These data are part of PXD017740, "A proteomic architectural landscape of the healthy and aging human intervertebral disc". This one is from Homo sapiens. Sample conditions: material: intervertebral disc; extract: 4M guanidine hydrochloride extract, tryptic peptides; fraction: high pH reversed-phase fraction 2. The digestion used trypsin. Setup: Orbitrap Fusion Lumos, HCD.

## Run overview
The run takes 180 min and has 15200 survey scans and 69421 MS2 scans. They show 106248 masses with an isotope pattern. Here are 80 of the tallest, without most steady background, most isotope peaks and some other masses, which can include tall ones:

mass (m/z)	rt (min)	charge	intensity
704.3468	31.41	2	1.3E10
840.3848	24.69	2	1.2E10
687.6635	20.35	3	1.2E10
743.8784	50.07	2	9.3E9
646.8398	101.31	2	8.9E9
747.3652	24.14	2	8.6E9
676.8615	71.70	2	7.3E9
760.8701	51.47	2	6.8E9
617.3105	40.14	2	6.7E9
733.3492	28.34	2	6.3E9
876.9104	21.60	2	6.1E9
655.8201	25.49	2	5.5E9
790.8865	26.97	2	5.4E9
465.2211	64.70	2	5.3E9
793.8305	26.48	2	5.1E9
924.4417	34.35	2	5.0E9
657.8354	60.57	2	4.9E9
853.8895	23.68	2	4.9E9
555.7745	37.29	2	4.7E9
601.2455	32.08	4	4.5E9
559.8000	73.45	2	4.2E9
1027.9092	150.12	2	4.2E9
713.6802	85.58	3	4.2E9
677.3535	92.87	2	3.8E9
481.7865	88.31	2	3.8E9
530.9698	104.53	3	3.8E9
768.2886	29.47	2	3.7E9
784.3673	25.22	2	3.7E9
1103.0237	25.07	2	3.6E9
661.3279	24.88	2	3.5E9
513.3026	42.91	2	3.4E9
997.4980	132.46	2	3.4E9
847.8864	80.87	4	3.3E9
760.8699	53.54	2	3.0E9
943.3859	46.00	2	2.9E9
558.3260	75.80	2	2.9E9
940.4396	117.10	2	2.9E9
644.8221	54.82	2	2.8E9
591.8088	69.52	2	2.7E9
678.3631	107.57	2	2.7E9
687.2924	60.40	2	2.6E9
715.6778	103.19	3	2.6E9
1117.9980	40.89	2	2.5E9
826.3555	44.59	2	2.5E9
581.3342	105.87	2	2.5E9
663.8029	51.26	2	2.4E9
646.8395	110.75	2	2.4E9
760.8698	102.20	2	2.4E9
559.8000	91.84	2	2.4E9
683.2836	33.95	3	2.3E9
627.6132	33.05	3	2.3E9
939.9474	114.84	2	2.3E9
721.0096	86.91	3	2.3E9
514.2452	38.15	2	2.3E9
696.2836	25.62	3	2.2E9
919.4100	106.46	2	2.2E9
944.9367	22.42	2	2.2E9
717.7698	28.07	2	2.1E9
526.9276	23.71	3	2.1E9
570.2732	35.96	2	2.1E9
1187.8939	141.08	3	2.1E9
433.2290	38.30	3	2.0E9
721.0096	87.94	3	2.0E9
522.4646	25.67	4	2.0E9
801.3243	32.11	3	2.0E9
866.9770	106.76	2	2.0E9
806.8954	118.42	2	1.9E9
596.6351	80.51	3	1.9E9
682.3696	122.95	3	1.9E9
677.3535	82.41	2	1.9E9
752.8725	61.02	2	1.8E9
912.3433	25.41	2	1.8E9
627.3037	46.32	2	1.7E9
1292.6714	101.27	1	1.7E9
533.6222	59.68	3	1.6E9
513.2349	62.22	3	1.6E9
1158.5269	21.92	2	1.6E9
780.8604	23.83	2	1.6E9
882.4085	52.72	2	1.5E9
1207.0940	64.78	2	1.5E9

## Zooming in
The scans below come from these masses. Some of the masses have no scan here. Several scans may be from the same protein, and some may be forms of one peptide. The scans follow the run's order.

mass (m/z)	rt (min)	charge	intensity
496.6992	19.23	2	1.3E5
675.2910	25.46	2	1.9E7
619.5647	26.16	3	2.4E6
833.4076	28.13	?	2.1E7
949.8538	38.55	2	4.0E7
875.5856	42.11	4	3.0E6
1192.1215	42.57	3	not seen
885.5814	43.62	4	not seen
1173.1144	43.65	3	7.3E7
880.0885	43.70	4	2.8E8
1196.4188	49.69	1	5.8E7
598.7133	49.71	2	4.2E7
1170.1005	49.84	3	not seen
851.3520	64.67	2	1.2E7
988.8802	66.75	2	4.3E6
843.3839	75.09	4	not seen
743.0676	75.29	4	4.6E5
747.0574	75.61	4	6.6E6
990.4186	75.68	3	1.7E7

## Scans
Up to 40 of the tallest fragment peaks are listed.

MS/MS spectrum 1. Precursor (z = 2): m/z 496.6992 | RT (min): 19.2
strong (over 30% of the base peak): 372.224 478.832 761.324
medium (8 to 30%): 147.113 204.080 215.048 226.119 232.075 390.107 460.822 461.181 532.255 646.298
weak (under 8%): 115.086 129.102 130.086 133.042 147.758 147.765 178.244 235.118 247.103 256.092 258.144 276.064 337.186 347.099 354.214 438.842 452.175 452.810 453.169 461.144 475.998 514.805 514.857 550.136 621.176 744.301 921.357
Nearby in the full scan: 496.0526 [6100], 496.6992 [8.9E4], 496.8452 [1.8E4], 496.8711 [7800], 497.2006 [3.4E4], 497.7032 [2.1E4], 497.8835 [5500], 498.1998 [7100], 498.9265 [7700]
Leading candidate: AC[+57.0215]DNC[+57.0215]PQK (99%)
Source protein: Cartilage oligomeric matrix protein (COMP, P49747)
Explained peaks: 147.113 (y1), 372.224 (y3), 532.255 (y4), 646.298 (y5), 761.324 (y6), 921.357 (y7), 461.181 (y7++), 232.075 (b2), 347.099 (b3), 461.144 (b4), 621.176 (b5), 129.102 (y1-H2O), 130.086 (y1-NH3), 258.144 (y2-NH3), 354.214 (y3-H2O), 744.301 (y6-NH3), 452.175 (y7-H2O++), 204.080 (a2), 226.119 (int. PQ), 276.064 (int. C[+57.0215]D), 390.107 (int. C[+57.0215]DN), 550.136 (int. C[+57.0215]DNC[+57.0215]), 133.042 (imm(C(cam)))

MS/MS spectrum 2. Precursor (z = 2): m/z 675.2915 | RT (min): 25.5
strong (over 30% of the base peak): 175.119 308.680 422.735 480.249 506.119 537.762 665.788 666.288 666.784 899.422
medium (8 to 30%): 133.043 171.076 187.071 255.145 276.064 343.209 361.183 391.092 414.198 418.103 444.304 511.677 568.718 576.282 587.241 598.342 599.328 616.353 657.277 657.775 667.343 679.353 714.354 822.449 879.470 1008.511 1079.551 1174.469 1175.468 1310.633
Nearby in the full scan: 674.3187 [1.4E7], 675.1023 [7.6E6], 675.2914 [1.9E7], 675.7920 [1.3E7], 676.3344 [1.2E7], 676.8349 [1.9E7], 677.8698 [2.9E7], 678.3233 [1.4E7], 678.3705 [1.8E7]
Leading candidate: C[+57.0215]DDDIDGDRIR (99%)
Source protein: Cartilage oligomeric matrix protein (COMP, P49747)
Explained peaks: 175.119 (y1), 444.304 (y3), 616.353 (y5), 308.680 (y5++), 422.735 (y7++), 480.249 (y8++), 537.762 (y9++), 276.064 (b2), 391.092 (b3), 506.119 (b4), 1175.468 (b10), 598.342 (y5-H2O), 599.328 (y5-NH3), 714.354 (y6-NH3), 133.043 (a1), 666.288 (precursor-H2O++), 666.784 (precursor-NH3++)

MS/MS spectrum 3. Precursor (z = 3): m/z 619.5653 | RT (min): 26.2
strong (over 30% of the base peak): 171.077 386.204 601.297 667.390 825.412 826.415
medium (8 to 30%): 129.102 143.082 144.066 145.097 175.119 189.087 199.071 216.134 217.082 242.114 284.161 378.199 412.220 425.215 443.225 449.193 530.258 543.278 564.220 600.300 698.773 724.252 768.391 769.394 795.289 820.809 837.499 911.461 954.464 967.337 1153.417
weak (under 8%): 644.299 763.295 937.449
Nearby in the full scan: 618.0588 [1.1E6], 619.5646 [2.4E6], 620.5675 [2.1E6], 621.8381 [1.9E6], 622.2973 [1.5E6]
Leading candidate: N[+0.9840]TDEDKWGDAC[+57.0215]DNC[+57.0215]R (95%)
Source protein: Cartilage oligomeric matrix protein (COMP, P49747)
Explained peaks: 175.119 (y1), 449.193 (y3), 564.220 (y4), 724.252 (y5), 795.289 (y6), 967.337 (y8), 1153.417 (y9), 698.773 (y11++), 763.295 (y12++), 820.809 (y13++), 217.082 (b2), 199.071 (b2-H2O), 189.087 (a2)

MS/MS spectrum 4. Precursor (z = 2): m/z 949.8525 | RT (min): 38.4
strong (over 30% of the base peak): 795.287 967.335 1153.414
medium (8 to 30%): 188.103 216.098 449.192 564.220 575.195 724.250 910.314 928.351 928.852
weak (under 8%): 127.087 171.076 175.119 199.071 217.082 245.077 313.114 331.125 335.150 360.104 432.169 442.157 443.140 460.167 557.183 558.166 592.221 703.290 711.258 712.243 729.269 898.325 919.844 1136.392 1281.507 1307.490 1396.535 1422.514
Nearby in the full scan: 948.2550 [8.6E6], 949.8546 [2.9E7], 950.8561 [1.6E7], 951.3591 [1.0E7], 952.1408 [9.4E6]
Relative to scan 3, this peptide measures about 42.02 Da heavier. Shared peaks include scan 3's y1, y3, y4, y5, y6, y8 and y9.
Leading candidate: NTDEDK[+43.0058]WGDAC[+57.0215]DNC[+57.0215]R (90%)
Source protein: Cartilage oligomeric matrix protein (COMP, P49747)
Explained peaks: 175.119 (y1), 335.150 (y2), 449.192 (y3), 564.220 (y4), 724.250 (y5), 795.287 (y6), 910.314 (y7), 967.335 (y8), 1153.414 (y9), 216.098 (b2), 331.125 (b3), 460.167 (b4), 575.195 (b5), 432.169 (y3-NH3), 1136.392 (y9-NH3), 1307.490 (y10-NH3), 1422.514 (y11-NH3), 199.071 (b2-NH3), 313.114 (b3-H2O), 442.157 (b4-H2O), 443.140 (b4-NH3), 557.183 (b5-H2O), 558.166 (b5-NH3), 729.269 (b6-NH3), 188.103 (a2), 217.082 (int. TD), 245.077 (int. DE), 360.104 (int. DED)

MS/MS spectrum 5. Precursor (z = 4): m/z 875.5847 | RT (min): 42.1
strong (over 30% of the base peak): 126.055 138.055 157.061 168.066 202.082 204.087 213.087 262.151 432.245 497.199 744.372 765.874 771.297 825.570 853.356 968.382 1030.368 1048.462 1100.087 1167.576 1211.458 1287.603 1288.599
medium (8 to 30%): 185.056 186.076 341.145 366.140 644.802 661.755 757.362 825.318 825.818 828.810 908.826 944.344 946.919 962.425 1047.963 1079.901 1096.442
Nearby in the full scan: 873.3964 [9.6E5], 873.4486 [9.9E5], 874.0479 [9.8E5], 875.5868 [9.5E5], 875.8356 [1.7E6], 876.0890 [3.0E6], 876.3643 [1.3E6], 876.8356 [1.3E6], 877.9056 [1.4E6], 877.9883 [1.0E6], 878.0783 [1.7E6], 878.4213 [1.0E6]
Leading candidate: SNPDQADVDHDFVGDAC[+57.0215]DSDQDQDGD[-18.0106]GHQDSR (20%) or SNPDQADVDHDFVGDAC[+57.0215]DSDQDQDGDGHQD[-18.0106]SR (20%)
Same sequence; the site is what is uncertain.
Source protein: Cartilage oligomeric matrix protein (COMP, P49747), if the peptide is right
Explained peaks (first sequence): 262.151 (y2), 853.356 (y8), 968.382 (y9), 1096.442 (y10), 1211.458 (y11), 771.297 (y14++), 828.810 (y15++), 908.826 (y16++), 944.344 (y17++), 1030.368 (y19++), 1079.901 (y20++), 1100.087 (y30+++), 825.318 (y30++++), 202.082 (b2), 661.755 (y12-NH3++), 185.056 (b2-NH3), 341.145 (int. PDQ), 825.570 (y30++++ isotope), 825.818 (y30++++ 2nd isotope)

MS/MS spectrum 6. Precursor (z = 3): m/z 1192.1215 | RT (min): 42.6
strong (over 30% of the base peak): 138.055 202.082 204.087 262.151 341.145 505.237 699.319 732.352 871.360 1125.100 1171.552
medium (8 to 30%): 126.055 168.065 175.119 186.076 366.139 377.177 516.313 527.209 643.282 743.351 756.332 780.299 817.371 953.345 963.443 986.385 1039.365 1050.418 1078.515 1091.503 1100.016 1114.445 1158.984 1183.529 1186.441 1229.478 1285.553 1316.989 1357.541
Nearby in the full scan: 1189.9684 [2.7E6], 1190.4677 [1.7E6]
Leading candidate: SNPDQADVDH[+57.0215]DFVGDAC[+57.0215]DSDQDQDGDGHQDSR (35%)
Source protein: Cartilage oligomeric matrix protein (COMP, P49747), if the peptide is right
Explained peaks: 175.119 (y1), 262.151 (y2), 377.177 (y3), 505.237 (y4), 699.319 (y6), 871.360 (y8), 986.385 (y9), 1114.445 (y10), 1229.478 (y11), 1357.541 (y12), 780.299 (y14++), 953.345 (y17++), 1039.365 (y19++), 1316.989 (y23++), 1125.100 (y30+++), 202.082 (b2), 1186.441 (precursor-NH3+++), 341.145 (int. PDQ), 527.209 (int. PDQAD)

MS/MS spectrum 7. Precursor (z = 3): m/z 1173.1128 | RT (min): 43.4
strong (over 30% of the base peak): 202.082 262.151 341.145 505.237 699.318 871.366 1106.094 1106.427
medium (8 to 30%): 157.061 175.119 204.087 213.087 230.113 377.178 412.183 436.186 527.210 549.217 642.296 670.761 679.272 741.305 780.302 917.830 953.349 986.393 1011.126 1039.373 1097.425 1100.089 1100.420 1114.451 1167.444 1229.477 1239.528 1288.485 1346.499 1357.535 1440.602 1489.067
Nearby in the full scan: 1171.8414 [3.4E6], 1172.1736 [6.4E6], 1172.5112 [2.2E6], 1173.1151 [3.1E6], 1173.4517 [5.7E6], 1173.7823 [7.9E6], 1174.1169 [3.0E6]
Leading candidate: SNPDQADVDHDFVGDAC[+57.0215]DSDQDQDGDGHQDSR (99%)
Source protein: Cartilage oligomeric matrix protein (COMP, P49747)
Explained peaks: 175.119 (y1), 262.151 (y2), 377.178 (y3), 505.237 (y4), 642.296 (y5), 699.318 (y6), 871.366 (y8), 436.186 (y8++), 986.393 (y9), 1114.451 (y10), 1229.477 (y11), 1357.535 (y12), 679.272 (y12++), 780.302 (y14++), 917.830 (y16++), 953.349 (y17++), 1039.373 (y19++), 1288.485 (y23++), 1106.094 (y30+++), 202.082 (b2), 1440.602 (b13), 1097.425 (y10-NH3), 549.217 (y10-NH3++), 670.761 (y12-NH3++), 1167.444 (precursor-NH3+++), 213.087 (int. PD), 341.145 (int. PDQ), 412.183 (int. PDQA), 527.210 (int. PDQAD), 1106.427 (y30+++ isotope)

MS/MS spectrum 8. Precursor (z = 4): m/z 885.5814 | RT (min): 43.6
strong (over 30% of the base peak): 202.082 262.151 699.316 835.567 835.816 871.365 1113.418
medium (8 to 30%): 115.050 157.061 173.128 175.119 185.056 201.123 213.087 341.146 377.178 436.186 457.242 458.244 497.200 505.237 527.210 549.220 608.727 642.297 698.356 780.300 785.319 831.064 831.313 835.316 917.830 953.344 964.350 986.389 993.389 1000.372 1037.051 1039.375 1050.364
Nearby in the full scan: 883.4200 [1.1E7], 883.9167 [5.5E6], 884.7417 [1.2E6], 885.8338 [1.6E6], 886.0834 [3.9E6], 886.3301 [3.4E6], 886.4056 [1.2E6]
Leading candidate: SNPDQADVDHDFVGDAC[+57.0215]DSDQDQDGDGHQDSR plus a sodium ion in place of a proton (+21.982 Da), site not determined (40%)
Source protein: Cartilage oligomeric matrix protein (COMP, P49747), if the peptide is right
Explained peaks: 175.119 (y1), 262.151 (y2), 377.178 (y3), 505.237 (y4), 642.297 (y5), 699.316 (y6), 871.365 (y8), 436.186 (y8++), 986.389 (y9), 780.300 (y14++), 917.830 (y16++), 953.344 (y17++), 1039.375 (y19++), 1113.418 (y30+++), 835.316 (y30++++), 202.082 (b2), 608.727 (b11++), 549.220 (y10-NH3++), 185.056 (b2-NH3), 213.087 (int. PD), 341.146 (int. PDQ), 527.210 (int. PDQAD), 835.567 (y30++++ isotope), 835.816 (y30++++ 2nd isotope)

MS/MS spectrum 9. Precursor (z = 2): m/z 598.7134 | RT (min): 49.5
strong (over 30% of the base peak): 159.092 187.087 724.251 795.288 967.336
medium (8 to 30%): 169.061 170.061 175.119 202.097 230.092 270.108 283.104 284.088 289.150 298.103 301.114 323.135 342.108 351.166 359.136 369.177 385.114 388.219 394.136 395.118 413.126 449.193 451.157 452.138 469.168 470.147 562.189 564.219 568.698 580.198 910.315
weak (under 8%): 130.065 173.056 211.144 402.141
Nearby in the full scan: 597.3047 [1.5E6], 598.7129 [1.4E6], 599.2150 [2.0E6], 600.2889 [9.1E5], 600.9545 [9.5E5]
Relative to scan 4, the neutral mass is about 702.28 Da lighter. The peaks in common include scan 4's y1, y3, y4, y5, y6, y7 and y8.
Leading candidate: [+43.0058]-WGDAC[+57.0215]DNC[+57.0215]R (90%)
Source protein: Cartilage oligomeric matrix protein (COMP, P49747)
Explained peaks: 175.119 (y1), 449.193 (y3), 564.219 (y4), 724.251 (y5), 795.288 (y6), 910.315 (y7), 967.336 (y8), 230.092 (b1), 402.141 (b3), 202.097 (a1), 173.056 (int. GD), 159.092 (imm(W))

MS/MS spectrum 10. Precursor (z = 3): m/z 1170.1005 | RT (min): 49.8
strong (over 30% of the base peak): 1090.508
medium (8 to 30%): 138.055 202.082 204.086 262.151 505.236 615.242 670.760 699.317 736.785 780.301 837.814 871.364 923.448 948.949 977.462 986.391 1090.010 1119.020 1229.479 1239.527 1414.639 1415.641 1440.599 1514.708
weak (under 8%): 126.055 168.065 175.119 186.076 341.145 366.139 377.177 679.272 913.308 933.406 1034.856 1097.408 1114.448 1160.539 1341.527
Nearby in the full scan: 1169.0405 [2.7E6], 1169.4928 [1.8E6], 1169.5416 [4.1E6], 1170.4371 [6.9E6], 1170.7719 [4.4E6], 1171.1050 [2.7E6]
Relative to scan 7, the neutral mass is about 9.04 Da lighter. The peaks in common include that scan's y4, y6, y8, y9, y10, y11, y12++ and y14++. Moved by the same mass, divided by the ion's charge: that scan's y16++ to 913.308, y19++ to 1034.856.
Leading candidate: SNPDQADVDHDFVGDAC[+47.9847]DSDQDQDGDGHQDSR (90%)
Source protein: Cartilage oligomeric matrix protein (COMP, P49747)
Explained peaks: 175.119 (y1), 262.151 (y2), 377.177 (y3), 505.236 (y4), 699.317 (y6), 871.364 (y8), 986.391 (y9), 1114.448 (y10), 1229.479 (y11), 615.242 (y11++), 679.272 (y12++), 736.785 (y13++), 780.301 (y14++), 837.814 (y15++), 913.308 (y16++), 1034.856 (y19++), 202.082 (b2), 1341.527 (b12), 1440.599 (b13), 670.760 (y12-NH3++), 341.145 (int. PDQ)

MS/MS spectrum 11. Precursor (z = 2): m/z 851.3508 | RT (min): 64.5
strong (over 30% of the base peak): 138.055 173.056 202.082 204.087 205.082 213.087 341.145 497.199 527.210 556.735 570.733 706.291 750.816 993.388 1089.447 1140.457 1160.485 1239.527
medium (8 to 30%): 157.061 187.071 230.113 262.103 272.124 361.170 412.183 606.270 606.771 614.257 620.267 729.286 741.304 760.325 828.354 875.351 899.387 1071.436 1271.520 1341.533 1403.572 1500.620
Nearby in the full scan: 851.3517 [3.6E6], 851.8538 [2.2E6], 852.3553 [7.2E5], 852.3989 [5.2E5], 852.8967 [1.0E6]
Leading candidate: SNPDQADVDHDFVGDA (99%)
Source protein: Cartilage oligomeric matrix protein (COMP, P49747)
Explained peaks: 205.082 (y2), 262.103 (y3), 361.170 (y4), 760.325 (y7), 875.351 (y8), 1089.447 (y10), 1160.485 (y11), 1403.572 (y13), 1500.620 (y14), 750.816 (y14++), 202.082 (b2), 1341.533 (b12), 187.071 (y2-H2O), 1071.436 (y10-H2O), 1271.520 (y12-NH3), 272.124 (int. VGD), 341.145 (int. PDQ), 412.183 (int. PDQA), 527.210 (int. PDQAD)

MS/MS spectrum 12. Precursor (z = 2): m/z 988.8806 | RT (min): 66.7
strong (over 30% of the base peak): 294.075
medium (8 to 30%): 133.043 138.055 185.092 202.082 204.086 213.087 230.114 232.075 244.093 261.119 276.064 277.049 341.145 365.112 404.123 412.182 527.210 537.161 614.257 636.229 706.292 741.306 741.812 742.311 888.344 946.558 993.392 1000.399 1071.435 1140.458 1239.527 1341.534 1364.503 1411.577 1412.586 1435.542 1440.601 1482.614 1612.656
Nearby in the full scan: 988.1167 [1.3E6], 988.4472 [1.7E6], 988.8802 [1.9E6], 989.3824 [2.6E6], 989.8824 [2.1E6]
Compared with scan 11, the neutral mass is about 275.06 Da heavier. Recurring here: that scan's b2 and b12. Moved by the same mass, divided by the ion's charge: scan 11's y3 to 537.161 (y5 here), y4 to 636.229 (y6 here), y10 to 1364.503 (y12 here), y11 to 1435.542 (y13 here), y14++ to 888.344 (y16++ here).
Leading candidate: SNPDQADVDHDFVGDAC[+57.0215]D (90%)
Source protein: Cartilage oligomeric matrix protein (COMP, P49747)
Explained peaks: 294.075 (y2), 365.112 (y3), 537.161 (y5), 636.229 (y6), 1364.503 (y12), 1435.542 (y13), 888.344 (y16++), 202.082 (b2), 1341.534 (b12), 1440.601 (b13), 1612.656 (b15), 276.064 (y2-H2O), 244.093 (int. GDA), 341.145 (int. PDQ), 404.123 (int. GDAC[+57.0215]), 412.182 (int. PDQA), 527.210 (int. PDQAD), 133.043 (imm(C(cam)))

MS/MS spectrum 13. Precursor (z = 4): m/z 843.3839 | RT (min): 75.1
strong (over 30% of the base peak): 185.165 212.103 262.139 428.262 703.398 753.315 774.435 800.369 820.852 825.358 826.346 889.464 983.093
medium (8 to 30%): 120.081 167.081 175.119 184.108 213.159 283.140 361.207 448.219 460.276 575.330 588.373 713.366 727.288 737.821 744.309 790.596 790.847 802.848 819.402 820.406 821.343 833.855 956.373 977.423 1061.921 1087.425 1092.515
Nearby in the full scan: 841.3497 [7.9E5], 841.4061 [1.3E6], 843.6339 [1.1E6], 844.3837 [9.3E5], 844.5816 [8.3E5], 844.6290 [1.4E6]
Leading candidate: not identified

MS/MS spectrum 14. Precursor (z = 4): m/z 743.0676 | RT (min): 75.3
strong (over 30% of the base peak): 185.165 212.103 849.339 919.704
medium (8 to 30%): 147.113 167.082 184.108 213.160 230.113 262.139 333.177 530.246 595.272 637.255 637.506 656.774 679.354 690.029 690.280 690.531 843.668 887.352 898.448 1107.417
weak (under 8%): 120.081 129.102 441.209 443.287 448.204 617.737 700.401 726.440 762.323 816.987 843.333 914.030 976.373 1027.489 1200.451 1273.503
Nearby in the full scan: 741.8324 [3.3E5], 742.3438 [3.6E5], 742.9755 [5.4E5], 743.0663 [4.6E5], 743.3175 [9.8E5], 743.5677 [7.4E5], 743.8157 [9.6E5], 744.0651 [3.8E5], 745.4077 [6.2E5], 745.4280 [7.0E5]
Leading candidate: LVPNPGQEDADRDGVGDVC[+57.0215]QDDFDADK plus a sodium ion in place of a proton (+21.982 Da), site not determined (40%)
Source protein: Cartilage oligomeric matrix protein (COMP, P49747), if the peptide is right
Explained peaks: 147.113 (y1), 262.139 (y2), 333.177 (y3), 448.204 (y4), 595.272 (y5), 816.987 (y22+++), 1273.503 (y23++), 849.339 (y23+++), 887.352 (y24+++), 919.704 (y25+++), 690.029 (y25++++), 213.160 (b2), 129.102 (y1-H2O), 185.165 (a2), 184.108 (int. PN-CO), 212.103 (int. PN), 120.081 (imm(F)), 690.280 (y25++++ isotope), 690.531 (y25++++ 2nd isotope)

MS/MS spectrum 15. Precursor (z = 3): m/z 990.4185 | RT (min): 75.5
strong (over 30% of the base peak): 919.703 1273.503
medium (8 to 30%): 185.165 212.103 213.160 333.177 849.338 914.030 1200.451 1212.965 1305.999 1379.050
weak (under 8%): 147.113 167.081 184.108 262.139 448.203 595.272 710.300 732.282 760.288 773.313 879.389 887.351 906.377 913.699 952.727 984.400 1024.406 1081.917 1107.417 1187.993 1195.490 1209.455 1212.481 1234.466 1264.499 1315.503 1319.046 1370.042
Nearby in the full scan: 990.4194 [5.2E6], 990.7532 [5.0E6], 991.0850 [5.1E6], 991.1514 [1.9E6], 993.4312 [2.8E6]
Leading candidate: LVPNPGQEDADRDGVGDVC[+57.0215]QDDFDADK with a sodium ion in place of a proton (+21.982 Da); the site is not settled (40%)
Source protein: Cartilage oligomeric matrix protein (COMP, P49747), if the peptide is right
Explained peaks: 147.113 (y1), 262.139 (y2), 333.177 (y3), 448.203 (y4), 595.272 (y5), 710.300 (y6), 1212.481 (y10), 906.377 (y16++), 1273.503 (y23++), 887.351 (y24+++), 1379.050 (y25++), 919.703 (y25+++), 952.727 (y26+++), 213.160 (b2), 879.389 (b17++), 1187.993 (b22++), 1319.046 (b24++), 1264.499 (y23-H2O++), 1370.042 (y25-H2O++), 185.165 (a2)

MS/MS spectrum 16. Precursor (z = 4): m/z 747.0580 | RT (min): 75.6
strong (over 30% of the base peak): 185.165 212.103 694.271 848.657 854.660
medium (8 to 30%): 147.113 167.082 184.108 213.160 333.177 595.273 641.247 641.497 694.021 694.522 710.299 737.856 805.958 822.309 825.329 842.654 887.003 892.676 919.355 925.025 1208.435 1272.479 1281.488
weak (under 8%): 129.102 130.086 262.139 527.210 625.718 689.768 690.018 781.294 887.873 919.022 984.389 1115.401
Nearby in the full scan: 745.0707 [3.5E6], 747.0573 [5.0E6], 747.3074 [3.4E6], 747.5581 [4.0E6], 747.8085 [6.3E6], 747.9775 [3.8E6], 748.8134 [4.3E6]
Leading candidate: LVPNPGQEDADRDGVGDVC[+57.0215]QDDFDADK with a calcium ion in place of two protons (+37.947 Da); the site is not settled (40%)
Source protein: Cartilage oligomeric matrix protein (COMP, P49747), if the peptide is right
Explained peaks: 147.113 (y1), 262.139 (y2), 333.177 (y3), 595.273 (y5), 710.299 (y6), 825.329 (y7), 822.309 (y22+++), 1281.488 (y23++), 854.660 (y23+++), 892.676 (y24+++), 925.025 (y25+++), 694.021 (y25++++), 213.160 (b2), 129.102 (y1-H2O), 130.086 (y1-NH3), 1272.479 (y23-H2O++), 185.165 (a2), 184.108 (int. PN-CO), 212.103 (int. PN), 527.210 (int. PGQED), 694.271 (y25++++ isotope), 694.522 (y25++++ 2nd isotope)

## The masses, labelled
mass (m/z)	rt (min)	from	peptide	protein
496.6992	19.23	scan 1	AC[+57.0215]DNC[+57.0215]PQK	COMP
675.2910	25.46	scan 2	C[+57.0215]DDDIDGDRIR	COMP
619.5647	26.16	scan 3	N[+0.9840]TDEDKWGDAC[+57.0215]DNC[+57.0215]R	COMP
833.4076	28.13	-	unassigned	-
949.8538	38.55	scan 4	NTDEDK[+43.0058]WGDAC[+57.0215]DNC[+57.0215]R	COMP
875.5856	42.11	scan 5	SNPDQADVDHDFVGDAC[+57.0215]DSDQDQDGD[-18.0106]GHQDSR (only a guess)	COMP, if the peptide is right
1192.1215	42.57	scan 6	SNPDQADVDH[+57.0215]DFVGDAC[+57.0215]DSDQDQDGDGHQDSR (only a guess)	COMP, if the peptide is right
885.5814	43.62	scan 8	SNPDQADVDHDFVGDAC[+57.0215]DSDQDQDGDGHQDSR plus a sodium ion in place of a proton (+21.982 Da), site not determined (only a guess)	COMP, if the peptide is right
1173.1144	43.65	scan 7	SNPDQADVDHDFVGDAC[+57.0215]DSDQDQDGDGHQDSR	COMP
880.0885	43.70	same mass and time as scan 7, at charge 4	SNPDQADVDHDFVGDAC[+57.0215]DSDQDQDGDGHQDSR	COMP
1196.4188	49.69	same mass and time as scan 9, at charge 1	[+43.0058]-WGDAC[+57.0215]DNC[+57.0215]R	COMP
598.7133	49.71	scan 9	[+43.0058]-WGDAC[+57.0215]DNC[+57.0215]R	COMP
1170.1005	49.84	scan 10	SNPDQADVDHDFVGDAC[+47.9847]DSDQDQDGDGHQDSR	COMP
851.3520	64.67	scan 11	SNPDQADVDHDFVGDA	COMP
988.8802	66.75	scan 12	SNPDQADVDHDFVGDAC[+57.0215]D	COMP
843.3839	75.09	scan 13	unassigned	-
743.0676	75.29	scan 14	LVPNPGQEDADRDGVGDVC[+57.0215]QDDFDADK, carrying a sodium ion in place of a proton (+21.982 Da) at an undetermined site (only a guess)	COMP, if the peptide is right
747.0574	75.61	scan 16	LVPNPGQEDADRDGVGDVC[+57.0215]QDDFDADK with a calcium ion in place of two protons (+37.947 Da); the site is not settled (only a guess)	COMP, if the peptide is right
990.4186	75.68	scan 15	LVPNPGQEDADRDGVGDVC[+57.0215]QDDFDADK with a sodium ion in place of a proton (+21.982 Da) (unlocalised) (only a guess)	COMP, if the peptide is right

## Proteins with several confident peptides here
- Scans 1, 2, 3, 4, 7, 9, 10, 11 and 12: 7 peptides of Cartilage oligomeric matrix protein (COMP, P49747). These scans cover residues 338-352, 371-381 and 406-445 of its 757 residues. Scans 5, 6, 8, 14, 15 and 16 may belong here too.